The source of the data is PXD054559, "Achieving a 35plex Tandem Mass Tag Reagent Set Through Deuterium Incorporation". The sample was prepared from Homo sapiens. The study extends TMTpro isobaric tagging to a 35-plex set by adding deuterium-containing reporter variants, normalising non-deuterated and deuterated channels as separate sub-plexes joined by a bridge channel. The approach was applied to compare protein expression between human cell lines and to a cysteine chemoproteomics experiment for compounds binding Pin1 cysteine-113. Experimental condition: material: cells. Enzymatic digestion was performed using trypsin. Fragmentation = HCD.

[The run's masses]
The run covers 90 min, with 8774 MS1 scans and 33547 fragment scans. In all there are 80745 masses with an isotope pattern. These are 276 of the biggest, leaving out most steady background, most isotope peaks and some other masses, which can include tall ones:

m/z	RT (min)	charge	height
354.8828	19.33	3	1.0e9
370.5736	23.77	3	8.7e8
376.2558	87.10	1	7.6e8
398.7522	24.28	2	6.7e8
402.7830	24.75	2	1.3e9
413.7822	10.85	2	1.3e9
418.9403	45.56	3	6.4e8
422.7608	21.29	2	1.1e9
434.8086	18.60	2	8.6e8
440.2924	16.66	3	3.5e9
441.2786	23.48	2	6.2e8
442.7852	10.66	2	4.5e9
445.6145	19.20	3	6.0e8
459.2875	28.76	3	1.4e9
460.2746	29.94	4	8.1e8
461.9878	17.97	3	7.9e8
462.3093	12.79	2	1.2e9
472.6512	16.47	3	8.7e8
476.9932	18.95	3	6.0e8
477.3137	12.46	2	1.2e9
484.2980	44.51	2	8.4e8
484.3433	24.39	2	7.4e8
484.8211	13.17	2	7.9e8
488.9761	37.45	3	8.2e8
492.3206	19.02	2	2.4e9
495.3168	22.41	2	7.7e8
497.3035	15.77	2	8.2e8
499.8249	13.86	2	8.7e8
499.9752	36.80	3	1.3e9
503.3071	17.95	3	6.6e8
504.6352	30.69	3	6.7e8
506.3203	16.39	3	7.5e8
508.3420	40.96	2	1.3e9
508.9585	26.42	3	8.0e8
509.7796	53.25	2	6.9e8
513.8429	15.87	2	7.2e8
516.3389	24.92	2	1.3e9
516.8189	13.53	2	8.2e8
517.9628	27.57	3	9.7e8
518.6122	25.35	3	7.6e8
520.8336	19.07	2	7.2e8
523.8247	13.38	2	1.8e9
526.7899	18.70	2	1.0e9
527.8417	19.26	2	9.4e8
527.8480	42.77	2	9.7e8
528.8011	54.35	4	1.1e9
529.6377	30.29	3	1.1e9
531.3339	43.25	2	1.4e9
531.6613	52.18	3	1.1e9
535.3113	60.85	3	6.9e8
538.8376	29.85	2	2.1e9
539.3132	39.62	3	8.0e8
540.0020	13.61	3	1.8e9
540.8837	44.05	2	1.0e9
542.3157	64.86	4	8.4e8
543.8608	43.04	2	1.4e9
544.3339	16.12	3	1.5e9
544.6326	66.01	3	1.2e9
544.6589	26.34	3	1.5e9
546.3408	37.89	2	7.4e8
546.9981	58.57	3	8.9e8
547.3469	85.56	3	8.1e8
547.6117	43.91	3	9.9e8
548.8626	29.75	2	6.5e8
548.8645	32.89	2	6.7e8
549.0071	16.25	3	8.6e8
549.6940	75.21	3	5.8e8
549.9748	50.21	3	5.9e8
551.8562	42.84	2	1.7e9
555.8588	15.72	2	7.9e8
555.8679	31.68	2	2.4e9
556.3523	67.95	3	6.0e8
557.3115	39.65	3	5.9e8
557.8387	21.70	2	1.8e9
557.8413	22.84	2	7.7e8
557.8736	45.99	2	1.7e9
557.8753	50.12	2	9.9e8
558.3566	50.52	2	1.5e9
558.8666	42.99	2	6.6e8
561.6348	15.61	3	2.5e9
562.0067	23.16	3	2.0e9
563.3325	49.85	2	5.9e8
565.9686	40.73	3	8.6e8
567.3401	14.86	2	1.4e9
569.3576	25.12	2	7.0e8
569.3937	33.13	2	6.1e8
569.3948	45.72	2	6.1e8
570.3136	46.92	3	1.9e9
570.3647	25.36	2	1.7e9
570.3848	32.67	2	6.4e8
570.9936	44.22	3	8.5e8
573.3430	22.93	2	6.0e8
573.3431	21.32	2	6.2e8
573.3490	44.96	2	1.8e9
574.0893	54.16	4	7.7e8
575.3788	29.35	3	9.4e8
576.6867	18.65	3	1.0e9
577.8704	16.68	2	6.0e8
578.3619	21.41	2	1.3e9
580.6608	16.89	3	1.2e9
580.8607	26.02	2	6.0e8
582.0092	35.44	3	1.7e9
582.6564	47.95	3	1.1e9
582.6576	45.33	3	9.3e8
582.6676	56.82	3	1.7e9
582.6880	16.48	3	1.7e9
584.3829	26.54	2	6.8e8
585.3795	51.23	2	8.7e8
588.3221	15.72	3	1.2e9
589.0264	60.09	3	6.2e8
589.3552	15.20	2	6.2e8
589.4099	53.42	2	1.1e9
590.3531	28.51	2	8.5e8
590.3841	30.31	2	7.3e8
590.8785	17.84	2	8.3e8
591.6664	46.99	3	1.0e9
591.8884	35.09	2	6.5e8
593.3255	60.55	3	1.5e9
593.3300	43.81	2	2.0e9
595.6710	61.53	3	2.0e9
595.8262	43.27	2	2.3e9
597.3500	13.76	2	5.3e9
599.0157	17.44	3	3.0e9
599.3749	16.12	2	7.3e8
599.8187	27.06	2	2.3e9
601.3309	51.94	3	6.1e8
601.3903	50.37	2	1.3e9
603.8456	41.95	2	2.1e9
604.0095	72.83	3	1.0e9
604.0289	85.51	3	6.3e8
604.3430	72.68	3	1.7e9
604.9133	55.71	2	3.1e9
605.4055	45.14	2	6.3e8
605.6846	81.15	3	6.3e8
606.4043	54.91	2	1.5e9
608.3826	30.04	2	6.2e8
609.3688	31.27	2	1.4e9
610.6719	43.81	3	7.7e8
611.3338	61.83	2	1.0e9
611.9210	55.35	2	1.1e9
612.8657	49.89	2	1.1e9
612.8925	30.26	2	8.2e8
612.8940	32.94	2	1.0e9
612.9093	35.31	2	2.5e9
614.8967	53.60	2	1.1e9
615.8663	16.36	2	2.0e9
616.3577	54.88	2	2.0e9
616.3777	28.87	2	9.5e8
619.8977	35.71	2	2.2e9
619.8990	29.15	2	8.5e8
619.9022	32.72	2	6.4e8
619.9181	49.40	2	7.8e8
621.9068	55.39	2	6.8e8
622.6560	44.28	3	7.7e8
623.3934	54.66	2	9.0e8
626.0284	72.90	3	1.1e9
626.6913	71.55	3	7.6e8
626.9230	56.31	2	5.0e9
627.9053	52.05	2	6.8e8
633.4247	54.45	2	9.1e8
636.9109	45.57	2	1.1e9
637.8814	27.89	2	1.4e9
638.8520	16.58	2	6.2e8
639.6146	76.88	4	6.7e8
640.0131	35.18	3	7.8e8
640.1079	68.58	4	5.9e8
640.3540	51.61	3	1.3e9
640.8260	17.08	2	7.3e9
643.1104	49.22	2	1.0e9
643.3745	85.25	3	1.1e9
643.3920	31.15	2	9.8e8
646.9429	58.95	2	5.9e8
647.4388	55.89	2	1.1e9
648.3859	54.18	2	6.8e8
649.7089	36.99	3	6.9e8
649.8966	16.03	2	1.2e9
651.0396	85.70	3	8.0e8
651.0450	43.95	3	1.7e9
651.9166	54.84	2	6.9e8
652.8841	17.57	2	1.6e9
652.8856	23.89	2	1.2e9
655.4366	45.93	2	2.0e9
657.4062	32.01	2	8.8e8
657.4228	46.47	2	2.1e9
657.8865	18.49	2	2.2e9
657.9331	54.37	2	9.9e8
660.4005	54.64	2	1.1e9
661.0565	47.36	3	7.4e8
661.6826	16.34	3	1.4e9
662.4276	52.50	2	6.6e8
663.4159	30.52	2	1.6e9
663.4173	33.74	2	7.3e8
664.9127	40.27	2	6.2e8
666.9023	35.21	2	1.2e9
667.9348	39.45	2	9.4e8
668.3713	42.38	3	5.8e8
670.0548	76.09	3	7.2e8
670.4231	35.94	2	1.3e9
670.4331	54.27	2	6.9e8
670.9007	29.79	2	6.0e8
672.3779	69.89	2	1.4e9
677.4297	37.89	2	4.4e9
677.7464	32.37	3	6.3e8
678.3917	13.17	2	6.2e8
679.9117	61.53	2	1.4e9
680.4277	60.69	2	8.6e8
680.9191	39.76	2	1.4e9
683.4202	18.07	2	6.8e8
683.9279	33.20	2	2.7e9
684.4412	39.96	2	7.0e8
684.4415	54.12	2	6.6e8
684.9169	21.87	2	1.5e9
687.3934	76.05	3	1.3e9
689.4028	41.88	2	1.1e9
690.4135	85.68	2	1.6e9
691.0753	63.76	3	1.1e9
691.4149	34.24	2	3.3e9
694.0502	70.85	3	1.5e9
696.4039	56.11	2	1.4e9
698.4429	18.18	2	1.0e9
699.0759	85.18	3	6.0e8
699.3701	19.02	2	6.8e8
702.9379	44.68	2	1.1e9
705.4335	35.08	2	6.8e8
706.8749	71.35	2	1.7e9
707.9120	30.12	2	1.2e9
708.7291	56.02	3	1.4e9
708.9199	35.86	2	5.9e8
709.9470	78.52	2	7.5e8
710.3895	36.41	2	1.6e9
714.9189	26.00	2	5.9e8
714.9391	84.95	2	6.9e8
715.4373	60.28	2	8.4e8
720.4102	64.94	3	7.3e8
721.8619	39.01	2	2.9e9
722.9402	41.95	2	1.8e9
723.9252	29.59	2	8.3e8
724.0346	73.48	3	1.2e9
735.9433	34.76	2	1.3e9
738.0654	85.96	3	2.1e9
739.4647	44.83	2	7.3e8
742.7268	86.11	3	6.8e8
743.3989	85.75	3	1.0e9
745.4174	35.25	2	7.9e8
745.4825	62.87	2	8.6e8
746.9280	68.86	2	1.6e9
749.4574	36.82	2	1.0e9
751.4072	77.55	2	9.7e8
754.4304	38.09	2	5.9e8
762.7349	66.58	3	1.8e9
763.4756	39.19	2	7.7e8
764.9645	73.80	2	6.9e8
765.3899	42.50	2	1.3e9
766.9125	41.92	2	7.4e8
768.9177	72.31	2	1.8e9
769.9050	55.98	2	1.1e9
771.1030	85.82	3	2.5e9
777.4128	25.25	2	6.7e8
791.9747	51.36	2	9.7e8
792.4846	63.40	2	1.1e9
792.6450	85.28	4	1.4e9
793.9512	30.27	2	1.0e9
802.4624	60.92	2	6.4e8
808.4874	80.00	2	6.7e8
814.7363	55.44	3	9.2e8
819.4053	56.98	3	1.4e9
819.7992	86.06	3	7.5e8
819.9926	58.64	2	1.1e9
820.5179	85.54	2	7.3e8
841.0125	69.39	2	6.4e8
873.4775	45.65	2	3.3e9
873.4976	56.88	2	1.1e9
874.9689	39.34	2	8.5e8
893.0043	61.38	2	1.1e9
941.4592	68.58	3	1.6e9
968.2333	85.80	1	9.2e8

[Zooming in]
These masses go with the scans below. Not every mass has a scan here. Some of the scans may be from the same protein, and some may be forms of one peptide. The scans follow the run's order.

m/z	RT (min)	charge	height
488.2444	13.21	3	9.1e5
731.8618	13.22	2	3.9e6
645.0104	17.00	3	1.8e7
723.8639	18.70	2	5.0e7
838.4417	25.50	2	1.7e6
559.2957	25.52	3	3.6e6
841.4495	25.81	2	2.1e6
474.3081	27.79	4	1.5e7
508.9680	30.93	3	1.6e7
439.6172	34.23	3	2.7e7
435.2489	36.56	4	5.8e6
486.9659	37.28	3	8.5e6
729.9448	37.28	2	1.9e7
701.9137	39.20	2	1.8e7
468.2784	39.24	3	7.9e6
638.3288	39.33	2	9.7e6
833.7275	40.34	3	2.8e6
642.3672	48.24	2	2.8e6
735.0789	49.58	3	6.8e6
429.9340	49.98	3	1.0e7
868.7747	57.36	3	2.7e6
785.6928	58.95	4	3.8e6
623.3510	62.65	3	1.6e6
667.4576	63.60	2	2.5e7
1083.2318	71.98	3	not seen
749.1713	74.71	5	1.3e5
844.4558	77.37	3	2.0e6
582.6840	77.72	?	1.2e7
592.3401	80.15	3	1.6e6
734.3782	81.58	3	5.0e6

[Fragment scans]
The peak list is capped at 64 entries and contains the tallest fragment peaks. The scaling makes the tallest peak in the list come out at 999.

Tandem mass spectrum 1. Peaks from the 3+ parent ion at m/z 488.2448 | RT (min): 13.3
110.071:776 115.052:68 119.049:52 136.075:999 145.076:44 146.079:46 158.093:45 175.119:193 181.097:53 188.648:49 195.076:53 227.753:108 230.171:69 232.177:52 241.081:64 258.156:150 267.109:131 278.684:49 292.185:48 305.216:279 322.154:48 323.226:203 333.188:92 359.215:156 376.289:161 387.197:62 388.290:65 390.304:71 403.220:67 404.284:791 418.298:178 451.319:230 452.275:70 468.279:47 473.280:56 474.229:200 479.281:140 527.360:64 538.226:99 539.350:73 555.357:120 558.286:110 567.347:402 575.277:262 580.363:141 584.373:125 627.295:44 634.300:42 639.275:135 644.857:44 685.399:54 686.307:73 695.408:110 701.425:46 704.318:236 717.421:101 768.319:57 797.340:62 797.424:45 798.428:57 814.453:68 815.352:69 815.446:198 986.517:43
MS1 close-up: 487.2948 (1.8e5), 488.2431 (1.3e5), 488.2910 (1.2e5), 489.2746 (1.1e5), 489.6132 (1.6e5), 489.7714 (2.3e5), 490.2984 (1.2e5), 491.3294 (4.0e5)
Putative peptide: (tmtpro)-VYQETSEM(ox)R
Match probability: 99%
Source protein: Myeloid leukemia factor 2 (MLF2, Q15773)
Identified fragments:
- y(1), 175.119
- y(2), 322.154
- y(4), 538.226
- y(5), 639.275
- y(6), 768.319
- b(1), 404.284
- b(2), 567.347
- b(3), 695.408
- y(1)-NH3, 158.093
- y(2)-CH4SO, 258.156
- y(3)-CH4SO, 387.197
- y(4)-CH4SO, 474.229
- y(5)-CH4SO, 575.277
- y(6)-CH4SO, 704.318
- a(1), 376.289
- a(2), 539.350
- imm Y, 136.075
- intact tag, 305.216

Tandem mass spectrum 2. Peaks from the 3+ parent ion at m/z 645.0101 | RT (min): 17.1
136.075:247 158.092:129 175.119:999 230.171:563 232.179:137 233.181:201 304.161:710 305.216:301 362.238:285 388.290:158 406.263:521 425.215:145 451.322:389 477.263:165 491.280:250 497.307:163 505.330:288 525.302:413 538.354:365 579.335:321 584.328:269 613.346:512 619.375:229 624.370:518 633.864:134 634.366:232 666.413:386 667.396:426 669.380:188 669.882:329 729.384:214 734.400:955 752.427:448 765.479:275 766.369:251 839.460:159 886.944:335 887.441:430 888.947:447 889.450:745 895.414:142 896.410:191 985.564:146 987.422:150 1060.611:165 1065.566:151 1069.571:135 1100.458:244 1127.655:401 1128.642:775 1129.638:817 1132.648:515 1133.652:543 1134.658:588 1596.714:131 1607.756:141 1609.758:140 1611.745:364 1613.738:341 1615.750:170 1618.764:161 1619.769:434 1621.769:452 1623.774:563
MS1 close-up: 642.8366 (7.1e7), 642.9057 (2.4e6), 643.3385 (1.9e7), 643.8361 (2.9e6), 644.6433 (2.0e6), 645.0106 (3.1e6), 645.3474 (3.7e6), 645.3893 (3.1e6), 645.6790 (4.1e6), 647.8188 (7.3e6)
Putative peptide: (tmtpro)-GDK(tmtpro)EEVAYEER
Match probability: 99%
Source protein: Heme-binding protein 1 (HEBP1, Q9NRV9)
Identified fragments:
- y(1), 175.119
- y(2), 304.161
- y(6), 766.369
- y(7), 895.414
- b(1), 362.238
- b(2), 477.263
- b(5)²⁺, 584.328
- b(6)²⁺, 633.864
- b(7)²⁺, 669.380
- y(1)-NH3, 158.092
- imm Y, 136.075
- intact tag, 305.216

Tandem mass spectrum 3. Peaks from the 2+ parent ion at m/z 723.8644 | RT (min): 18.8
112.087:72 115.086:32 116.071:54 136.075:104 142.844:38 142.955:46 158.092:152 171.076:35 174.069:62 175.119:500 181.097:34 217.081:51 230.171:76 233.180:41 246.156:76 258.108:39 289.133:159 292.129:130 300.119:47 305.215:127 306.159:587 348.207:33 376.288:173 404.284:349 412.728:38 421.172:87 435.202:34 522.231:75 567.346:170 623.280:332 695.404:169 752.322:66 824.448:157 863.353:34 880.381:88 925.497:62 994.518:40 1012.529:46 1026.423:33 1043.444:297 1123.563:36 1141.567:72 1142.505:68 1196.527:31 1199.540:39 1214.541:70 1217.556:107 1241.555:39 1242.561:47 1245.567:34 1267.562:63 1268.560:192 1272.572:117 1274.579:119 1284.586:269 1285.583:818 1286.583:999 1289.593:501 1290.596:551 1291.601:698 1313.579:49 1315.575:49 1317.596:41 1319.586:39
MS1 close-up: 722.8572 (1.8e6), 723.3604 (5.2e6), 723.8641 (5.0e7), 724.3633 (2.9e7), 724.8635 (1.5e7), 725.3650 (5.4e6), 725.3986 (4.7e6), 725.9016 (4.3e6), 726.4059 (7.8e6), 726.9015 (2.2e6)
Compared with scan 1, the neutral mass is about 16.00 Da lighter. Shared peaks include that scan's b(1), b(2), b(3) and y(1). Shifted by that mass: scan 1's y(2) to 306.159, y(4) to 522.231, y(5) to 623.280, y(6) to 752.322.
Putative peptide: (tmtpro)-VYQETSEMR
Match probability: 99%
Source protein: Myeloid leukemia factor 2 (MLF2, Q15773)
Identified fragments:
- y(1), 175.119
- y(2), 306.159
- y(3), 435.202
- y(4), 522.231
- y(5), 623.280
- y(6), 752.322
- y(7), 880.381
- y(8), 1043.444
- b(1), 404.284
- b(2), 567.346
- b(3), 695.404
- b(4), 824.448
- b(5), 925.497
- b(6), 1012.529
- b(7), 1141.567
- y(1)-NH3, 158.092
- y(2)-NH3, 289.133
- y(7)-NH3, 863.353
- y(8)-NH3, 1026.423
- b(6)-H2O, 994.518
- b(7)-H2O, 1123.563
- a(1), 376.288
- int. YQE, 421.172
- imm R-NH3, 112.087
- imm Y, 136.075
- intact tag, 305.215

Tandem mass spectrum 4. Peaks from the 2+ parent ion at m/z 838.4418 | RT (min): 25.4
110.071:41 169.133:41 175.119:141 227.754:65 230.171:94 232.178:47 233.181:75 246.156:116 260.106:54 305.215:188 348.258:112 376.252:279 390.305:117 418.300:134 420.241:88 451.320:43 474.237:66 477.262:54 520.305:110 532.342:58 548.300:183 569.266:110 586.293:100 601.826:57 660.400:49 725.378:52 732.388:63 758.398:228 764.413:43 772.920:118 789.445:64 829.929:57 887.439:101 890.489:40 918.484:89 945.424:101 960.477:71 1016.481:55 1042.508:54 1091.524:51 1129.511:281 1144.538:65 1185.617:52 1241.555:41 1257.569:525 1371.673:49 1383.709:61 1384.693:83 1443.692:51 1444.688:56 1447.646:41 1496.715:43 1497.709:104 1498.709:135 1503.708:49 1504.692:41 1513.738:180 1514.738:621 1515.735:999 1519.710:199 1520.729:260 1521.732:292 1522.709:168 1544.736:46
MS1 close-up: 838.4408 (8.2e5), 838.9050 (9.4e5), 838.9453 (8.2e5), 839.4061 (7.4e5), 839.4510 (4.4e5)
Putative peptide: (tmtpro)-INQEEQRPVQM
Match probability: 99%
Source protein: Serpin B9 (SERPINB9, P50453)
Identified fragments:
- y(4), 474.237
- y(6), 758.398
- y(7), 887.439
- y(8), 1016.481
- y(9), 1144.538
- b(1), 418.300
- b(2), 532.342
- b(3), 660.400
- b(4), 789.445
- b(5), 918.484
- b(7)²⁺, 601.826
- y(2)-H2O, 260.106
- y(10)-NH3, 1241.555
- b(7)-NH3, 1185.617
- a(1), 390.305
- a(5), 890.489
- p-NH3²⁺, 829.929
- intact tag, 305.215

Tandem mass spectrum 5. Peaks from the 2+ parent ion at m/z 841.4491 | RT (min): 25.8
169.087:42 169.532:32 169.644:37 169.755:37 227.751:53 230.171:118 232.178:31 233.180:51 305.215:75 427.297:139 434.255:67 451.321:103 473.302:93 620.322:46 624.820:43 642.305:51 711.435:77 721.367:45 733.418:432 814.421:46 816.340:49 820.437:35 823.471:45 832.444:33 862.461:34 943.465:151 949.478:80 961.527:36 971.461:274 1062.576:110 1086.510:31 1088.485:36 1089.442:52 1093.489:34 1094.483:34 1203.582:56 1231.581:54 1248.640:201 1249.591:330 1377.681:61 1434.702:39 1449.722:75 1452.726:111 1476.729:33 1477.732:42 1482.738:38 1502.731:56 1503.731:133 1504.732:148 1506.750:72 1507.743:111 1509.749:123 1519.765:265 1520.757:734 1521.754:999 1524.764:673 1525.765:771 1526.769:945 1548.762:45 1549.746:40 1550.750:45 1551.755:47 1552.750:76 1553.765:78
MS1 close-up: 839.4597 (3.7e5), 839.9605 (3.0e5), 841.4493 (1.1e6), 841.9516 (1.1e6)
Putative peptide: (tmtpro)-EGETVEPYK(tmtpro) with a sodium ion in place of a proton (+21.982 Da) (unlocalised)
Match probability: 40%
Source protein: ATP-dependent RNA helicase A (DHX9, Q08211), if the peptide is right
Identified fragments:
- y(1), 451.321
- y(3), 711.435
- y(4), 862.461
- y(5), 961.527
- y(6), 1062.576
- y(8), 1248.640
- y(8)²⁺, 624.820
- b(1), 434.255
- b(3), 620.322
- b(4), 721.367
- b(5), 820.437
- b(6), 971.461
- b(8), 1231.581
- a(6), 943.465
- a(8), 1203.582
- p-H2O²⁺, 832.444
- intact tag, 305.215

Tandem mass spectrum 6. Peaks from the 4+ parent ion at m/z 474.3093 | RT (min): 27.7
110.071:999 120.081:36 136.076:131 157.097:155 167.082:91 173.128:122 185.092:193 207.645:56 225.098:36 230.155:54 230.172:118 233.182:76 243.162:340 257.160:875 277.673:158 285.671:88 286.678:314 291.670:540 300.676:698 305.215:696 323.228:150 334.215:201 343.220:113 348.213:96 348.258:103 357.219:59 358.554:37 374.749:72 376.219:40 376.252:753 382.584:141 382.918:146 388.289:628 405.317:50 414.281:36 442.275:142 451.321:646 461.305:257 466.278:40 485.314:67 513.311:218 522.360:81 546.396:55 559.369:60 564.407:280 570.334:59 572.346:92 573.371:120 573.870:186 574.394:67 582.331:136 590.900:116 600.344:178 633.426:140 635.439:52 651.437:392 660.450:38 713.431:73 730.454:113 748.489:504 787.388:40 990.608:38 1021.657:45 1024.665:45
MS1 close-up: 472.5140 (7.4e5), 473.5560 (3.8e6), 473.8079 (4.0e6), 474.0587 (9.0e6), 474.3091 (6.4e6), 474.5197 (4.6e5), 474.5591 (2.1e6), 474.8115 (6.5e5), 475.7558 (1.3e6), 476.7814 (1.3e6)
Putative peptide: (tmtpro)-AHSLK(tmtpro)PSIK(tmtpro) with an M+1 precursor
Match probability: 99%
Source protein: MAP kinase-activating death domain protein (MADD, Q8WXG6)
Identified fragments:
- y(1), 451.321
- y(2), 564.407
- y(3), 651.437
- y(4), 748.489
- y(4)²⁺, 374.749
- y(5)²⁺, 590.900
- b(1), 376.252
- b(2), 513.311
- b(2)²⁺, 257.160
- b(3), 600.344
- b(3)²⁺, 300.676
- b(4), 713.431
- b(4)²⁺, 357.219
- b(5)²⁺, 573.371
- b(5)³⁺, 382.584
- y(2)-H2O, 546.396
- y(3)-H2O, 633.426
- b(3)-H2O, 582.331
- b(3)-H2O²⁺, 291.670
- b(4)-H2O²⁺, 348.213
- a(1), 348.258
- a(2), 485.314
- a(3), 572.346
- int. PS-CO, 157.097
- int. PS-H2O, 167.082
- int. PS, 185.092
- int. HS, 225.098
- imm H, 110.071
- intact tag, 305.215
- b(5)³⁺ isotope, 382.918
- b(5)²⁺ isotope, 573.870

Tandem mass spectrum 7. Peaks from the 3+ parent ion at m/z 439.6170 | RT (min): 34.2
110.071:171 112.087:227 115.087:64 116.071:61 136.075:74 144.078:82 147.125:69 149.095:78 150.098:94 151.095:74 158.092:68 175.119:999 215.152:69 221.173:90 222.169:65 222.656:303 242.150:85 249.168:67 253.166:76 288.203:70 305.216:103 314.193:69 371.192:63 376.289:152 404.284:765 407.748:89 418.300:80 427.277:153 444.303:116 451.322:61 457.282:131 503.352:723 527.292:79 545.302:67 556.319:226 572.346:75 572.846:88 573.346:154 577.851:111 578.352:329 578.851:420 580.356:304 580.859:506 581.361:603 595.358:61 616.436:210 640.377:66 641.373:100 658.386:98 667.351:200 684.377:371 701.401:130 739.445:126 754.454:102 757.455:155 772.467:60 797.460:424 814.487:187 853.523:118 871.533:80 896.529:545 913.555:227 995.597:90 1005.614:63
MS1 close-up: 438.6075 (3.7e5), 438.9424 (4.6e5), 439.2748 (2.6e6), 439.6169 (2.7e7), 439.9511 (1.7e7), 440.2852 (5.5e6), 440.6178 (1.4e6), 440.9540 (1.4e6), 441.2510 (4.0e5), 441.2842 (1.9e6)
Putative peptide: (tmtpro)-VVLQELRR
Match probability: 99%
Source protein: Ubiquitin-conjugating enzyme E2 variant 1 (UBE2V1, Q13404) (or a close relative)
Identified fragments:
- y(1), 175.119
- y(3), 444.303
- y(3)²⁺, 222.656
- y(4), 573.346
- y(5), 701.401
- y(6), 814.487
- y(6)²⁺, 407.748
- y(7), 913.555
- y(7)²⁺, 457.282
- b(1), 404.284
- b(2), 503.352
- b(3), 616.436
- y(1)-NH3, 158.092
- y(2)-NH3, 314.193
- y(3)-NH3, 427.277
- y(4)-NH3, 556.319
- y(5)-NH3, 684.377
- y(6)-NH3, 797.460
- y(7)-NH3, 896.529
- a(1), 376.289
- int. LQ, 242.150
- int. LQE, 371.192
- int. QELR, 527.292
- imm R-NH3, 112.087
- intact tag, 305.216

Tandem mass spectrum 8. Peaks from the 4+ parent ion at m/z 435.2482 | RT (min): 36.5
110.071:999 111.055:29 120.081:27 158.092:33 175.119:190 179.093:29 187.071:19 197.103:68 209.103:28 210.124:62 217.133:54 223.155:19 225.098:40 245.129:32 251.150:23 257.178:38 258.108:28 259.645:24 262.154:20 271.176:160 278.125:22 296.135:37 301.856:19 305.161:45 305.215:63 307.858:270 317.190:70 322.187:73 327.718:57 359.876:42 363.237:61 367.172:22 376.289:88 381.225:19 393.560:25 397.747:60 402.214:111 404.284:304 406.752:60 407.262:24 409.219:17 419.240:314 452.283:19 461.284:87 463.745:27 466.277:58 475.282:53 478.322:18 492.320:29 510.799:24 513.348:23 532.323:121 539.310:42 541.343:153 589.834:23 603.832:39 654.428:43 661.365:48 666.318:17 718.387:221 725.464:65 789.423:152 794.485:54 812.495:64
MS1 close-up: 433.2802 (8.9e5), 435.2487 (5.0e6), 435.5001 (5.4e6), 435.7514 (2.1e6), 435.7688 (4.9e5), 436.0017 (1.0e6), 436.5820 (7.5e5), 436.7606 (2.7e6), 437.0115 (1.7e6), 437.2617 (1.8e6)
Putative peptide: (tmtpro)-VHLASHAGELPFR
Match probability: 99%
Source protein: Zinc finger protein 668 (ZNF668, Q96K58)
Identified fragments:
- y(1), 175.119
- y(2), 322.187
- y(3), 419.240
- y(3)²⁺, 210.124
- y(4), 532.323
- y(5), 661.365
- y(6), 718.387
- y(7), 789.423
- y(8)²⁺, 463.745
- b(1), 404.284
- b(2), 541.343
- b(2)²⁺, 271.176
- b(3), 654.428
- b(3)²⁺, 327.718
- b(4), 725.464
- b(4)²⁺, 363.237
- b(5), 812.495
- b(5)²⁺, 406.752
- b(6)²⁺, 475.282
- b(6)³⁺, 317.190
- b(7)²⁺, 510.799
- b(8)²⁺, 539.310
- b(8)³⁺, 359.876
- b(9)²⁺, 603.832
- y(1)-NH3, 158.092
- y(2)-NH3, 305.161
- y(3)-NH3, 402.214
- b(5)-H2O, 794.485
- b(5)-H2O²⁺, 397.747
- b(6)-H2O²⁺, 466.277
- a(1), 376.289
- a(2), 513.348
- int. GE, 187.071
- int. SH-CO, 197.103
- int. HA, 209.103
- int. PF-CO, 217.133
- int. HL-CO, 223.155
- int. SH, 225.098
- int. PF, 245.129
- int. HL, 251.150
- int. AGE, 258.108
- int. ASH-H2O, 278.125
- int. ASH, 296.135
- int. ASHA, 367.172
- int. HLAS, 409.219
- imm H, 110.071
- imm F, 120.081
- intact tag, 305.215

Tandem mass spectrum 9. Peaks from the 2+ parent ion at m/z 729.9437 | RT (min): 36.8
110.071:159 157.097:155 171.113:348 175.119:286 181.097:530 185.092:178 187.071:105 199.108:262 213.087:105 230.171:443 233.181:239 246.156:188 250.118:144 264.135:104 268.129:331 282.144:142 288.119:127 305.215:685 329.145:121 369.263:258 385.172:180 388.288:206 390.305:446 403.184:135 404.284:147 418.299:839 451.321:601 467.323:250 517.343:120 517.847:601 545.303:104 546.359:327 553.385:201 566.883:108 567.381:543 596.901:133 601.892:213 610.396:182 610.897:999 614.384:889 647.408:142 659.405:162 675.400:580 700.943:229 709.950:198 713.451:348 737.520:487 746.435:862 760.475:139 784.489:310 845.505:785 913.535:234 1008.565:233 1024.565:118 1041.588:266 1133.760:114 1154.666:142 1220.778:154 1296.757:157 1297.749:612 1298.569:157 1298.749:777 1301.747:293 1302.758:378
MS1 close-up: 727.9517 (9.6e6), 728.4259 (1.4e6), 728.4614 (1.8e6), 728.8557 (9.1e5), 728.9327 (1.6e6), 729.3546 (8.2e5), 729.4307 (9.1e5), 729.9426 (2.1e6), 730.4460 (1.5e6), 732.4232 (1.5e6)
Putative peptide: (tmtpro)-IQEAVYK(tmtpro)
Match probability: 99%
Source protein: Nuclear pore membrane glycoprotein 210 (NUP210, Q8TEM1)
Identified fragments:
- y(1), 451.321
- y(2), 614.384
- y(3), 713.451
- y(4), 784.489
- y(5), 913.535
- y(6), 1041.588
- b(1), 418.299
- b(2), 546.359
- b(3), 675.400
- b(4), 746.435
- b(5), 845.505
- b(6), 1008.565
- y(6)-NH3, 1024.565
- a(1), 390.305
- a(3), 647.408
- int. QEA, 329.145
- intact tag, 305.215

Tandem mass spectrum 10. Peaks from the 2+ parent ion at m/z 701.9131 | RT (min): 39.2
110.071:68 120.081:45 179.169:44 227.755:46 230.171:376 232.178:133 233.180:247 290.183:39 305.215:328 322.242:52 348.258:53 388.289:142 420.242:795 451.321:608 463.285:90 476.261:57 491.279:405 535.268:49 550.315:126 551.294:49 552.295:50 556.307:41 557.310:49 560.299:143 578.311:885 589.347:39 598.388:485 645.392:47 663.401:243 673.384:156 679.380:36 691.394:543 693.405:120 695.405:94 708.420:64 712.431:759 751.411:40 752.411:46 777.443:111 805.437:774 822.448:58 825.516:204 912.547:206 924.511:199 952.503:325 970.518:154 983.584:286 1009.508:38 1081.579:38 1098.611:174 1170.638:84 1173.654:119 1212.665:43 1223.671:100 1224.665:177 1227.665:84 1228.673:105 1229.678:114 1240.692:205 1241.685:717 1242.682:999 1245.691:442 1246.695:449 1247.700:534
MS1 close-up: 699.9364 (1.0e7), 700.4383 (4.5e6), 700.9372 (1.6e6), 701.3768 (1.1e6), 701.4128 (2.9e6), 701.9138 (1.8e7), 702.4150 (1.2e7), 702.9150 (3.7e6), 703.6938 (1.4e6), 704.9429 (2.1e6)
Putative peptide: (tmtpro)-DASINFK(tmtpro)
Match probability: 99%
Source protein: Integrator complex subunit 1 (INTS1, Q8N201)
Identified fragments:
- y(1), 451.321
- y(2), 598.388
- y(3), 712.431
- y(4), 825.516
- y(5), 912.547
- y(6), 983.584
- b(1), 420.242
- b(2), 491.279
- b(3), 578.311
- b(4), 691.394
- b(5), 805.437
- b(6), 952.503
- y(3)-NH3, 695.405
- b(3)-H2O, 560.299
- b(4)-H2O, 673.384
- a(2), 463.285
- a(3), 550.315
- a(4), 663.401
- a(5), 777.443
- a(6), 924.511
- p-NH3²⁺, 693.405
- imm F, 120.081
- intact tag, 305.215

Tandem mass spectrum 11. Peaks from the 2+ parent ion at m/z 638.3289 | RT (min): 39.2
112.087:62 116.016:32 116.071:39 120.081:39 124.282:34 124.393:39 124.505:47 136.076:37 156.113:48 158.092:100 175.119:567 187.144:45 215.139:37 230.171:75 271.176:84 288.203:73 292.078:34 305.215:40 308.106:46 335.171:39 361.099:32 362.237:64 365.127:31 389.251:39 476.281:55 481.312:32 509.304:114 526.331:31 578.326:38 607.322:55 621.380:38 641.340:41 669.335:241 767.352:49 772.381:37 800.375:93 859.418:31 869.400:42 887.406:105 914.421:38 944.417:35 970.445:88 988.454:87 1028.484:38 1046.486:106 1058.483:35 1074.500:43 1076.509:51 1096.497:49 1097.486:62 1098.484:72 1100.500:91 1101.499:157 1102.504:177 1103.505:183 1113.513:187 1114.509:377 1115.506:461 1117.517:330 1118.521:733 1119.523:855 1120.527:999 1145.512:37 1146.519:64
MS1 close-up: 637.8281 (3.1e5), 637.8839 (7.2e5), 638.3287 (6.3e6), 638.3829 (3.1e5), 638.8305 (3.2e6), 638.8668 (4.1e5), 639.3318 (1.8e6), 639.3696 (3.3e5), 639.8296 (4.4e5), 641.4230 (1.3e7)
Putative peptide: (tmtpro)-GFC(cam)MSTLR
Match probability: 99%
Source protein: WD repeat-containing protein 48 (WDR48, Q8TAF3)
Identified fragments:
- y(1), 175.119
- y(2), 288.203
- y(3), 389.251
- y(4), 476.281
- y(5), 607.322
- y(6), 767.352
- y(7), 914.421
- b(1), 362.237
- b(2), 509.304
- b(3), 669.335
- b(4), 800.375
- b(5), 887.406
- b(6), 988.454
- y(1)-NH3, 158.092
- y(2)-NH3, 271.176
- b(5)-H2O, 869.400
- b(6)-H2O, 970.445
- a(2), 481.312
- a(3), 641.340
- a(4), 772.381
- imm R-NH3, 112.087
- imm F, 120.081
- intact tag, 305.215

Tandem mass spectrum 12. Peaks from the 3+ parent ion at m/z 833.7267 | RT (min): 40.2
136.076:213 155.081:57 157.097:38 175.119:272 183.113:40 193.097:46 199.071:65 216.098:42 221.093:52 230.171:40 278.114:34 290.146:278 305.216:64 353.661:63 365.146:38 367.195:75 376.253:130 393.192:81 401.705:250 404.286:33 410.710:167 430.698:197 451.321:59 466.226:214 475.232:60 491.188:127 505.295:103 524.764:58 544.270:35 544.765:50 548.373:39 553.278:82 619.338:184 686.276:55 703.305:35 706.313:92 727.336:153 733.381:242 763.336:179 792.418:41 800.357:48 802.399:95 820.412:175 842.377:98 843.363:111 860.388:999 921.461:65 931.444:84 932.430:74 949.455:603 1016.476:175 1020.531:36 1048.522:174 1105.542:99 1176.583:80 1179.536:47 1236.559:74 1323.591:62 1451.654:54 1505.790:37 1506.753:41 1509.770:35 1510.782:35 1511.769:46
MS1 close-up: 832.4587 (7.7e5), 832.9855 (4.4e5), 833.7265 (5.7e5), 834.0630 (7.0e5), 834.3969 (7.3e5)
Putative peptide: (tmtpro)-AENNSEVGASGYGVPGPTW(diox)DR
Match probability: 90%
Source protein: ATP-dependent RNA helicase A (DHX9, Q08211)
Identified fragments:
- y(1), 175.119
- y(2), 290.146
- y(5), 706.313
- y(5)²⁺, 353.661
- y(6), 763.336
- y(7), 860.388
- y(7)²⁺, 430.698
- y(9), 1016.476
- y(10), 1179.536
- y(11), 1236.559
- y(12), 1323.591
- y(14), 1451.654
- b(1), 376.253
- b(2), 505.295
- b(3), 619.338
- b(4), 733.381
- b(5), 820.412
- b(6), 949.455
- b(7), 1048.522
- b(8), 1105.542
- b(9), 1176.583
- y(3)-NH3, 491.188
- y(7)-H2O, 842.377
- y(7)-NH3, 843.363
- b(5)-H2O, 802.399
- b(6)-H2O, 931.444
- b(6)-NH3, 932.430
- a(5), 792.418
- a(6), 921.461
- a(7), 1020.531
- int. PG, 155.081
- int. VG, 157.097
- int. GY-CO, 193.097
- int. GAS, 216.098
- int. GY, 221.093
- int. GYG, 278.114
- int. SGYG, 365.146
- int. PGPTW(diox)D, 686.276
- imm Y, 136.076
- intact tag, 305.216

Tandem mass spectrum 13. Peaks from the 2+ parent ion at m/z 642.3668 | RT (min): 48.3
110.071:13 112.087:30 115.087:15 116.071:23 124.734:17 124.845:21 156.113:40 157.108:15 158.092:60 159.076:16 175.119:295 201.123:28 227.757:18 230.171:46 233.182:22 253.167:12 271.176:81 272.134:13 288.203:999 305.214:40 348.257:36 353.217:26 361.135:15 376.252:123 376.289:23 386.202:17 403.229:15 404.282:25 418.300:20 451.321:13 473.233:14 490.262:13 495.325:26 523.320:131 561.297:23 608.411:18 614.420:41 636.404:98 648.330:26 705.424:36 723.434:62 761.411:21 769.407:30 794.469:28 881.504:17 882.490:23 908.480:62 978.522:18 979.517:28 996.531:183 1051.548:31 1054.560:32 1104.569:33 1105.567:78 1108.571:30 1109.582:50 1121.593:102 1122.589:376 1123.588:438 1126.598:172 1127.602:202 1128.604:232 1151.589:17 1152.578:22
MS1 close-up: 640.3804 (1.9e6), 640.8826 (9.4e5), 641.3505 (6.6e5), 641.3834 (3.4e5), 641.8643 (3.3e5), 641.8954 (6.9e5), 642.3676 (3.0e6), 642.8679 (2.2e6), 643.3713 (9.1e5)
Putative peptide: (tmtpro)-AFLSASDLR
Match probability: 99%
Source protein: Zinc finger protein 668 (ZNF668, Q96K58)
Identified fragments:
- y(1), 175.119
- y(2), 288.203
- y(3), 403.229
- y(4), 490.262
- y(5), 561.297
- y(6), 648.330
- y(7), 761.411
- y(8), 908.480
- b(1), 376.252
- b(2), 523.320
- b(3), 636.404
- b(4), 723.434
- b(5), 794.469
- b(6), 881.504
- b(7), 996.531
- y(1)-H2O, 157.108
- y(1)-NH3, 158.092
- y(2)-NH3, 271.176
- y(3)-NH3, 386.202
- y(4)-NH3, 473.233
- b(4)-H2O, 705.424
- b(7)-H2O, 978.522
- a(1), 348.257
- a(2), 495.325
- a(3), 608.411
- int. SA, 159.076
- int. LS, 201.123
- int. SASD, 361.135
- imm R-NH3, 112.087
- intact tag, 305.214

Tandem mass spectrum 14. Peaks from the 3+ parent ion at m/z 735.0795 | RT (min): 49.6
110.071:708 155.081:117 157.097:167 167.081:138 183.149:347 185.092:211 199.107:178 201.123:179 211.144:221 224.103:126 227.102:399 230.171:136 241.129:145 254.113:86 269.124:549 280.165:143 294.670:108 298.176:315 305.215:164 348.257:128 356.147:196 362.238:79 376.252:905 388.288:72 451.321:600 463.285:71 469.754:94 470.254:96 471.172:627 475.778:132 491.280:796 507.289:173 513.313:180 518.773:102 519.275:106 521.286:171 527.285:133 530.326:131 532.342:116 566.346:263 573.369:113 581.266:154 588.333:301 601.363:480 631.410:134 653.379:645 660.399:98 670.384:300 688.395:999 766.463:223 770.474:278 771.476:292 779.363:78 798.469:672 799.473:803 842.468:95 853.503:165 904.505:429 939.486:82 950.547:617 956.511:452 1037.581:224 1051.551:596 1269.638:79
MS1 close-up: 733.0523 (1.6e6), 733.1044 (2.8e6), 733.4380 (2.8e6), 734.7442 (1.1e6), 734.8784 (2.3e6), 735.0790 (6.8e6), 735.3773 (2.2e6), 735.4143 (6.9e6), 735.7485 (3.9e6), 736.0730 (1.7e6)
Putative peptide: (tmtpro)-APGASPGNPLSPSLSDK(tmtpro)
Match probability: 99%
Source protein: Retinoic acid-induced protein 1 (RAI1, Q7Z5J4)
Identified fragments:
- y(1), 451.321
- y(2), 566.346
- y(3), 653.379
- y(4), 766.463
- y(5), 853.503
- y(6), 950.547
- y(6)²⁺, 475.778
- y(7), 1037.581
- b(1), 376.252
- b(3), 530.326
- b(4), 601.363
- b(5), 688.395
- b(7), 842.468
- b(8), 956.511
- b(5)-H2O, 670.384
- b(8)-NH3, 939.486
- a(1), 348.257
- a(4), 573.369
- a(5), 660.399
- int. PGN, 269.124
- int. PLS-H2O, 280.165
- int. PLS, 298.176
- intact tag, 305.215
Likely also present: (tmtpro)-NLVTGDHIPTPQDLPQR/3 at m/z 735.74, with y(4) 513.313, b(2) 532.342, b(3) 631.410, b(6) 904.505, y(9) 1051.551

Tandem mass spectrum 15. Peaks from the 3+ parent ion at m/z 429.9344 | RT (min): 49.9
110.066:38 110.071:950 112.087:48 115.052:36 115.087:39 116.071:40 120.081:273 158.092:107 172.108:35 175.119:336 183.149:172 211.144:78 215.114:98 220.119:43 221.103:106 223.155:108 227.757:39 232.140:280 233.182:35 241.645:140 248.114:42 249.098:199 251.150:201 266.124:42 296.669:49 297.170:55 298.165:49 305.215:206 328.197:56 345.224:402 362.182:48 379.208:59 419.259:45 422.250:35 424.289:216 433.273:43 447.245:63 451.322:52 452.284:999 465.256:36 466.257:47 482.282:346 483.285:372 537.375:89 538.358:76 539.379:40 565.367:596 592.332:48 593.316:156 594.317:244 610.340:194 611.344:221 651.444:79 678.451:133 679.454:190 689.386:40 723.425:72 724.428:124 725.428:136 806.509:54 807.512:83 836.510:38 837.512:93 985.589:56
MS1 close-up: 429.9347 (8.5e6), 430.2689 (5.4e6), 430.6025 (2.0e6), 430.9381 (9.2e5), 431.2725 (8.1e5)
Putative peptide: (tmtpro)-FLLQHLGR
Match probability: 99%
Source protein: Phosphatidylinositol 3-kinase regulatory subunit beta (PIK3R2, O00459)
Identified fragments:
- y(1), 175.119
- y(2), 232.140
- y(3), 345.224
- y(4), 482.282
- y(4)²⁺, 241.645
- y(5), 610.340
- y(6), 723.425
- y(7), 836.510
- b(1), 452.284
- b(2), 565.367
- b(3), 678.451
- b(4), 806.509
- y(1)-NH3, 158.092
- y(2)-NH3, 215.114
- y(3)-NH3, 328.197
- y(4)-NH3, 465.256
- y(5)-NH3, 593.316
- a(1), 424.289
- a(2), 537.375
- int. HL-CO, 223.155
- int. HL, 251.150
- int. QH, 266.124
- int. LQH, 379.208
- imm H, 110.071
- imm R-NH3, 112.087
- imm F, 120.081
- intact tag, 305.215

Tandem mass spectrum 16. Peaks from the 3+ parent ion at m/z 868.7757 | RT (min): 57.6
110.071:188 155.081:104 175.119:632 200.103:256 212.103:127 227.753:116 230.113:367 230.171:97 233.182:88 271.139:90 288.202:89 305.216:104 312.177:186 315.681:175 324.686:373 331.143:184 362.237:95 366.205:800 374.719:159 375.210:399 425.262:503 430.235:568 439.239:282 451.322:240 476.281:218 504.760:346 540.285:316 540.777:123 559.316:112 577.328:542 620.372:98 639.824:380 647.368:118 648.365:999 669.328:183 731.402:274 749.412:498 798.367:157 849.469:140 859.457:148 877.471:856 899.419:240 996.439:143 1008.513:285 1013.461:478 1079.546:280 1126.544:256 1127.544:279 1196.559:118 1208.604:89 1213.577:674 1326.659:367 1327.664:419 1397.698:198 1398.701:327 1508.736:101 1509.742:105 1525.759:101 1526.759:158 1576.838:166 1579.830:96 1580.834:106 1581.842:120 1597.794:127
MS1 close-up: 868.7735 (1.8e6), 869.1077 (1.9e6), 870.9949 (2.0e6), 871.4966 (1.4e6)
Putative peptide: (tmtpro)-GNTATQMAQALSLNTEEDIHR
Match probability: 99%
Source protein: Serpin B9 (SERPINB9, P50453)
Identified fragments:
- y(1), 175.119
- y(2), 312.177
- y(3), 425.262
- y(4), 540.285
- y(5), 669.328
- y(6), 798.367
- y(7), 899.419
- y(8), 1013.461
- y(9), 1126.544
- y(10), 1213.577
- y(11), 1326.659
- y(12), 1397.698
- y(13), 1525.759
- b(1), 362.237
- b(2), 476.281
- b(3), 577.328
- b(4), 648.365
- b(5), 749.412
- b(6), 877.471
- b(7), 1008.513
- b(8), 1079.546
- y(8)-NH3, 996.439
- y(10)-NH3, 1196.559
- y(13)-NH3, 1508.736
- b(3)-H2O, 559.316
- b(5)-H2O, 731.402
- b(6)-H2O, 859.457
- a(4), 620.372
- a(6), 849.469
- int. AQ, 200.103
- int. TQ-H2O, 212.103
- int. TQ, 230.113
- int. AQA, 271.139
- int. QMA, 331.143
- imm H, 110.071
- intact tag, 305.216
- y(9) isotope, 1127.544
- y(11) isotope, 1327.664
- y(12) isotope, 1398.701
- y(13)-NH3 isotope, 1509.742
- y(13) isotope, 1526.759

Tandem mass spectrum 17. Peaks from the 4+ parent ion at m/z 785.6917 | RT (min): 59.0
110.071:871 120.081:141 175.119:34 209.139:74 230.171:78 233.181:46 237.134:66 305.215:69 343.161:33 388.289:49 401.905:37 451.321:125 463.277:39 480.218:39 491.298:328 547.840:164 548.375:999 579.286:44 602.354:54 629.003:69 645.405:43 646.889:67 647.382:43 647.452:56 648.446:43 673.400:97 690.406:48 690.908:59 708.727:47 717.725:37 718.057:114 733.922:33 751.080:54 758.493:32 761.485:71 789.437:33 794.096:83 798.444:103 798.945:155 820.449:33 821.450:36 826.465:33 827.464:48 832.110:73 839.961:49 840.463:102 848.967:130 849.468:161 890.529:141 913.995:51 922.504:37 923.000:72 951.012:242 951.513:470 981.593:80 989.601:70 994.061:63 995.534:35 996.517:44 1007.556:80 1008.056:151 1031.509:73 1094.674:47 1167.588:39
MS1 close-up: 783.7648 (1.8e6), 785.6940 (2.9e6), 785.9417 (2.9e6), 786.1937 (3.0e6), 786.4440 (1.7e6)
Putative peptide: (tmtpro)-K(tmtpro)EDLPTSSETFGLHVENVPK(tmtpro)
Match probability: 99%
Source protein: Isoform 2 of PHD finger protein 20-like protein 1 (PHF20L1, A8MW92-2) (or a close relative)
Identified fragments:
- y(1), 451.321
- y(2), 548.375
- y(4), 761.485
- y(5), 890.529
- y(6), 989.601
- b(3), 981.593
- b(3)²⁺, 491.298
- b(4), 1094.674
- b(4)²⁺, 547.840
- b(6)²⁺, 646.889
- b(7)²⁺, 690.406
- b(8)²⁺, 733.922
- b(9)²⁺, 798.444
- b(10)²⁺, 848.967
- b(11)²⁺, 922.504
- b(12)²⁺, 951.012
- b(13)²⁺, 1007.556
- b(14)³⁺, 717.725
- b(9)-H2O²⁺, 789.437
- b(10)-H2O²⁺, 839.961
- b(11)-NH3²⁺, 913.995
- int. HV-CO, 209.139
- int. HV, 237.134
- int. VEN, 343.161
- int. HVEN, 480.218
- imm H, 110.071
- imm F, 120.081
- intact tag, 305.215
- b(7)²⁺ isotope, 690.908
- b(9)²⁺ isotope, 798.945
- b(10)²⁺ isotope, 849.468
- b(11)²⁺ isotope, 923.000
- b(12)²⁺ isotope, 951.513
- b(13)²⁺ isotope, 1008.056

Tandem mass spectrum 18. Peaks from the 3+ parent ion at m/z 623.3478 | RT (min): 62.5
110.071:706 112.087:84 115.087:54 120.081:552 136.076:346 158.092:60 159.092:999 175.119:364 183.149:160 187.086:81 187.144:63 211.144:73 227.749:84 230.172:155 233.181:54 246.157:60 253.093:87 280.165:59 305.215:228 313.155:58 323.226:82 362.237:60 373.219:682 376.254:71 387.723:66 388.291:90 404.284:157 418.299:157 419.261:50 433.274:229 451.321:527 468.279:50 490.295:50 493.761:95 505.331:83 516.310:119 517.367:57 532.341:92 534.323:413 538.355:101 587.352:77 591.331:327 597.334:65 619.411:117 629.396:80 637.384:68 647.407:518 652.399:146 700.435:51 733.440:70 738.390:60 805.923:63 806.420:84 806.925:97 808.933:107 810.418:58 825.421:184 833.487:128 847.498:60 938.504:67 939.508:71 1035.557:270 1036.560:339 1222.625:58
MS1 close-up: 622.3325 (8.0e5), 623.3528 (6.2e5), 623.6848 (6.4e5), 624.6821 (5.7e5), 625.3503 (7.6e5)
Putative peptide: (tmtpro)-QTLWPLSIHDPTR
Match probability: 99%
Source protein: Tumor protein p63-regulated gene 1-like protein (TPRG1L, Q5T0D9)
Identified fragments:
- y(1), 175.119
- y(3), 373.219
- y(5)²⁺, 313.155
- y(6), 738.390
- y(7), 825.421
- y(8), 938.504
- y(9), 1035.557
- b(1), 433.274
- b(2), 534.323
- b(3), 647.407
- b(4), 833.487
- y(1)-NH3, 158.092
- b(2)-H2O, 516.310
- b(3)-H2O, 629.396
- a(3), 619.411
- int. PL-CO, 183.149
- int. PL, 211.144
- int. HD, 253.093
- imm H, 110.071
- imm R-NH3, 112.087
- imm W, 159.092
- intact tag, 305.215
- y(8) isotope, 939.508
- y(9) isotope, 1036.560

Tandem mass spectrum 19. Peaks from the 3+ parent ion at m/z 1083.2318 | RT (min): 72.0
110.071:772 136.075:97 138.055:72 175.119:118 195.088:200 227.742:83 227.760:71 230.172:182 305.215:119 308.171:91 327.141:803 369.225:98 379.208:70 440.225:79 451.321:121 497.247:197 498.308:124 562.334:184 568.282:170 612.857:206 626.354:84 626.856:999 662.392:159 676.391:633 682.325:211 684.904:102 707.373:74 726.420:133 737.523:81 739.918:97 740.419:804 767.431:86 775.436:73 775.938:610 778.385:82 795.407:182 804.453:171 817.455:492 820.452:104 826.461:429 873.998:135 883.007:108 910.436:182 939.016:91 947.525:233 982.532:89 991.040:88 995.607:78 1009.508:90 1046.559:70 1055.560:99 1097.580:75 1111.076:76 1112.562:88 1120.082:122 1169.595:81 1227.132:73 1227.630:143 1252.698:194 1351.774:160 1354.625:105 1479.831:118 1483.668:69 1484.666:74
Putative peptide: (tmtpro)-K(tmtpro)EEQEVQATLESEEVDLNAGLHGN
Match probability: 90%
Source protein: ATP-dependent RNA helicase A (DHX9, Q08211)
Identified fragments:
- y(3), 327.141
- y(4), 440.225
- y(5), 497.247
- y(6), 568.282
- y(7), 682.325
- y(8), 795.407
- y(9), 910.436
- y(10), 1009.508
- y(13), 1354.625
- y(14), 1483.668
- b(1), 737.523
- b(3), 995.607
- b(3)²⁺, 498.308
- b(4)²⁺, 562.334
- b(5), 1252.698
- b(5)²⁺, 626.856
- b(6), 1351.774
- b(6)²⁺, 676.391
- b(7), 1479.831
- b(7)²⁺, 740.419
- b(8)²⁺, 775.938
- b(9)²⁺, 826.461
- b(10)²⁺, 883.007
- b(11)²⁺, 947.525
- b(12)²⁺, 991.040
- b(13)²⁺, 1055.560
- b(14)²⁺, 1120.082
- b(16)²⁺, 1227.132
- y(8)-NH3, 778.385
- b(8)-NH3²⁺, 767.431
- b(9)-H2O²⁺, 817.455
- b(10)-H2O²⁺, 873.998
- b(11)-NH3²⁺, 939.016
- b(12)-NH3²⁺, 982.532
- b(13)-H2O²⁺, 1046.559
- b(14)-H2O²⁺, 1111.076
- int. HG, 195.088
- int. GLH, 308.171
- int. AGLH, 379.208
- imm H, 110.071
- intact tag, 305.215
- b(16)²⁺ isotope, 1227.630
- y(14) isotope, 1484.666

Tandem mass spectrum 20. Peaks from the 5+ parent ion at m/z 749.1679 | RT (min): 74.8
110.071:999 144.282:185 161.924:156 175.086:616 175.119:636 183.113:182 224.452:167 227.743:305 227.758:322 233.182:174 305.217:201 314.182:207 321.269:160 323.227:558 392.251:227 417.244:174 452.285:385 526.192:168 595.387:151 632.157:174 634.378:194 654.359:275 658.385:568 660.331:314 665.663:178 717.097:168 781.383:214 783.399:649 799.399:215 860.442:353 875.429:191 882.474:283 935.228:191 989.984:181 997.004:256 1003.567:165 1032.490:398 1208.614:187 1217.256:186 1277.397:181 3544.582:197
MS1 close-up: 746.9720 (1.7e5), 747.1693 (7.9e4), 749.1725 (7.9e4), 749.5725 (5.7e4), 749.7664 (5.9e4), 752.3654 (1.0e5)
Putative peptide: none found

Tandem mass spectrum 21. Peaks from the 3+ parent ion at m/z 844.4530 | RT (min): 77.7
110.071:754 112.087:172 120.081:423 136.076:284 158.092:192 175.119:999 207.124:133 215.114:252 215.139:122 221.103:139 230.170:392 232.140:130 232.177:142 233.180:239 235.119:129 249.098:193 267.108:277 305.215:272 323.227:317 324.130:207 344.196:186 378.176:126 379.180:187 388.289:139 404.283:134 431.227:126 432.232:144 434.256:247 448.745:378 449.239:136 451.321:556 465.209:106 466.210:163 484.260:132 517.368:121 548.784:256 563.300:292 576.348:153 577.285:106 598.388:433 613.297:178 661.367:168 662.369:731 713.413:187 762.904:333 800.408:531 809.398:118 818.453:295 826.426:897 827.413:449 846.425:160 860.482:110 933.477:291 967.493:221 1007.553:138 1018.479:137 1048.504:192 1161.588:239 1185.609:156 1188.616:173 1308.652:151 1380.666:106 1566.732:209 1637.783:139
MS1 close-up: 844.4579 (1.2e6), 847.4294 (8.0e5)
Putative peptide: (tmtpro)-EGLK(tmtpro)DEEDFFDFK(tmtpro)
Match probability: 99%
Source protein: Isoform 2 of PHD finger protein 20-like protein 1 (PHF20L1, A8MW92-2) (or a close relative)
Identified fragments:
- y(1), 451.321
- y(2), 598.388
- y(3), 713.413
- y(4), 860.482
- y(5), 1007.553
- y(8), 1380.666
- b(1), 434.256
- b(5)²⁺, 576.348
- b(8)²⁺, 762.904
- b(11)²⁺, 967.493
- imm F, 120.081
- intact tag, 305.215

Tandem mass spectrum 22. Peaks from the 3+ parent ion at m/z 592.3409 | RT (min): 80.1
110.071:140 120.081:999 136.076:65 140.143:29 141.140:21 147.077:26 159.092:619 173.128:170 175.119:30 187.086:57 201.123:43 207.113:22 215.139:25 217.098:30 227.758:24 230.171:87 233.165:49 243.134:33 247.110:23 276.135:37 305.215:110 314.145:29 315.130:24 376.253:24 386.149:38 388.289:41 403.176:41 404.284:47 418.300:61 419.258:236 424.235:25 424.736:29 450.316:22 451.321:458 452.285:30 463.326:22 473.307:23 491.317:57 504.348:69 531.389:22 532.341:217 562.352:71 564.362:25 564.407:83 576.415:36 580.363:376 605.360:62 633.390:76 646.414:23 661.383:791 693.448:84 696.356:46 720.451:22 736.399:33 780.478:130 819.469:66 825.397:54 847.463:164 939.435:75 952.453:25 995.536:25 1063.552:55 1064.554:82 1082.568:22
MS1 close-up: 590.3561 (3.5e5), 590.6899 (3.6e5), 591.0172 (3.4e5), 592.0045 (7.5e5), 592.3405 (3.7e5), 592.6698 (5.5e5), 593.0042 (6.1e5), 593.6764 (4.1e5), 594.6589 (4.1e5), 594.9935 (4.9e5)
Putative peptide: (tmtpro)-NIEWFSIEK(tmtpro) with an M+1 precursor
Match probability: 99%
Source protein: m7GpppN-mRNA hydrolase (DCP2, Q8IU60)
Identified fragments:
- y(1), 451.321
- y(2), 580.363
- y(3), 693.448
- y(4), 780.478
- b(1), 419.258
- b(2), 532.341
- b(3), 661.383
- b(4), 847.463
- y(2)-H2O, 562.352
- b(6)-H2O, 1063.552
- a(2), 504.348
- a(3), 633.390
- a(4), 819.469
- int. SI-CO, 173.128
- int. SI, 201.123
- int. IE-CO, 215.139
- int. IE, 243.134
- imm F, 120.081
- imm W, 159.092
- intact tag, 305.215
- b(6)-H2O isotope, 1064.554

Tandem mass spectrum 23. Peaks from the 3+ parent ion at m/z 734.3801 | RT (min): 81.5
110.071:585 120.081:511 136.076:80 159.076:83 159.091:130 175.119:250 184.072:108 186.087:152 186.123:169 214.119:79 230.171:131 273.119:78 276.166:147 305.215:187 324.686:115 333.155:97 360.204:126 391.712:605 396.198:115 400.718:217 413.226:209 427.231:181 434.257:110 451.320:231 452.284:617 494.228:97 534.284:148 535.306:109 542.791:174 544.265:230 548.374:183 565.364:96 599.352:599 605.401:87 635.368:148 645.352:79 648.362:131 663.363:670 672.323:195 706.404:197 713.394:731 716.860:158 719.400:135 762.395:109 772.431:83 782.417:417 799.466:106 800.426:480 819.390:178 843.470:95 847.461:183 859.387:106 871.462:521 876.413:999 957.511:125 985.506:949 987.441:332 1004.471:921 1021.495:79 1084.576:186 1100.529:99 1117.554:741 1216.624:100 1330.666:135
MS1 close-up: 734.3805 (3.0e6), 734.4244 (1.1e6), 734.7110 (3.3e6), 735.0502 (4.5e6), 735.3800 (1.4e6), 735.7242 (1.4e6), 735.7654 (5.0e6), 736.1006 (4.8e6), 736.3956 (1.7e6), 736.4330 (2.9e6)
Putative peptide: (tmtpro)-FFNSANVLQGFQMHTR
Match probability: 99%
Source protein: MAP kinase-activating death domain protein (MADD, Q8WXG6)
Identified fragments:
- y(1), 175.119
- y(2), 276.166
- y(3), 413.226
- y(4), 544.265
- y(5), 672.323
- y(6), 819.390
- y(7), 876.413
- y(8), 1004.471
- y(9), 1117.554
- y(10), 1216.624
- y(11), 1330.666
- b(1), 452.284
- b(2), 599.352
- b(3), 713.394
- b(4), 800.426
- b(5), 871.462
- b(6), 985.506
- b(7), 1084.576
- y(3)-NH3, 396.198
- y(7)-NH3, 859.387
- y(8)-NH3, 987.441
- y(8)-NH3²⁺, 494.228
- y(9)-NH3, 1100.529
- b(4)-H2O, 782.417
- a(4), 772.431
- a(5), 843.470
- a(6), 957.511
- int. SA, 159.076
- int. AN, 186.087
- int. NV-CO, 186.123
- int. NV, 214.119
- int. NSA, 273.119
- int. QGF, 333.155
- imm H, 110.071
- imm F, 120.081
- intact tag, 305.215

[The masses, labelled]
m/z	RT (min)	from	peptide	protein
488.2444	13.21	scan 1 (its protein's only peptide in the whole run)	(tmtpro)-VYQETSEM(ox)R	MLF2 (rests on one peptide)
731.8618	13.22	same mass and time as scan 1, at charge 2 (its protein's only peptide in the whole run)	(tmtpro)-VYQETSEM(ox)R	MLF2 (rests on one peptide)
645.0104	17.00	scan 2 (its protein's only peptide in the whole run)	(tmtpro)-GDK(tmtpro)EEVAYEER	HEBP1 (rests on one peptide)
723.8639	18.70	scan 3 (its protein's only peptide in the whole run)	(tmtpro)-VYQETSEMR	MLF2 (rests on one peptide)
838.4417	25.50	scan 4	(tmtpro)-INQEEQRPVQM	SERPINB9
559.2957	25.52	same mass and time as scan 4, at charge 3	(tmtpro)-INQEEQRPVQM	SERPINB9
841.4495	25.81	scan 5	(tmtpro)-EGETVEPYK(tmtpro) with a sodium ion in place of a proton (+21.982 Da); the site is not settled (only a guess)	DHX9, if the peptide is right
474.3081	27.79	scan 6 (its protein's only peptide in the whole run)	(tmtpro)-AHSLK(tmtpro)PSIK(tmtpro) with an M+1 precursor	MADD (rests on one peptide)
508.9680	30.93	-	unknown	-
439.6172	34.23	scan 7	(tmtpro)-VVLQELRR	UBE2V1 (or a close relative)
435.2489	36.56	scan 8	(tmtpro)-VHLASHAGELPFR	ZNF668
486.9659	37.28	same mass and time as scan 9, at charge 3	(tmtpro)-IQEAVYK(tmtpro)	NUP210
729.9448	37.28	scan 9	(tmtpro)-IQEAVYK(tmtpro)	NUP210
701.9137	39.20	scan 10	(tmtpro)-DASINFK(tmtpro)	INTS1
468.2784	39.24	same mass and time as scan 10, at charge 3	(tmtpro)-DASINFK(tmtpro)	INTS1
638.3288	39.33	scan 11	(tmtpro)-GFC(cam)MSTLR	WDR48
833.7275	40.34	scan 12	(tmtpro)-AENNSEVGASGYGVPGPTW(diox)DR	DHX9
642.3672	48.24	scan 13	(tmtpro)-AFLSASDLR	ZNF668
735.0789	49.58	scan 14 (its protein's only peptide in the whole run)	(tmtpro)-APGASPGNPLSPSLSDK(tmtpro)	RAI1 (rests on one peptide)
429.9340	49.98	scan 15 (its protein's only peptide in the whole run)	(tmtpro)-FLLQHLGR	PIK3R2 (rests on one peptide)
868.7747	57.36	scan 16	(tmtpro)-GNTATQMAQALSLNTEEDIHR	SERPINB9
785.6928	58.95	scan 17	(tmtpro)-K(tmtpro)EDLPTSSETFGLHVENVPK(tmtpro)	PHF20L1 (or a close relative)
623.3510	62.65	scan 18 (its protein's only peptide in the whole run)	(tmtpro)-QTLWPLSIHDPTR	TPRG1L (rests on one peptide)
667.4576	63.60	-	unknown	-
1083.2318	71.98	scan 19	(tmtpro)-K(tmtpro)EEQEVQATLESEEVDLNAGLHGN	DHX9
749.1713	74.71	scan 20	unknown	-
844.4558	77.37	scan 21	(tmtpro)-EGLK(tmtpro)DEEDFFDFK(tmtpro)	PHF20L1 (or a close relative)
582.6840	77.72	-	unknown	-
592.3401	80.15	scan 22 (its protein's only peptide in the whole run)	(tmtpro)-NIEWFSIEK(tmtpro) with an M+1 precursor	DCP2 (rests on one peptide)
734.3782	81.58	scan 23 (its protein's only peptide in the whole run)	(tmtpro)-FFNSANVLQGFQMHTR	MADD (rests on one peptide)

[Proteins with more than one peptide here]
- Scans 4 and 16: 2 peptides of Serpin B9 (SERPINB9, P50453). These scans cover residues 48-68 and 187-197 of its 376 residues.
- Scans 6 and 23: 2 peptides of MAP kinase-activating death domain protein (MADD, Q8WXG6). These scans cover residues 496-511 and 1256-1264 of its 1647 residues.
- Scans 8 and 13: 2 peptides of Zinc finger protein 668 (ZNF668, Q96K58). These scans cover residues 129-141 and 580-588 of its 619 residues.
- Scans 12 and 19: 2 peptides of ATP-dependent RNA helicase A (DHX9, Q08211). These scans cover residues 121-141 and 152-175 of its 1270 residues. Scan 5 may belong here too.
- Scans 17 and 21: 2 peptides of Isoform 2 of PHD finger protein 20-like protein 1 (PHF20L1, A8MW92-2). These scans cover residues 76-88 and 204-223 of its 285 residues. Each could also come from a close relative.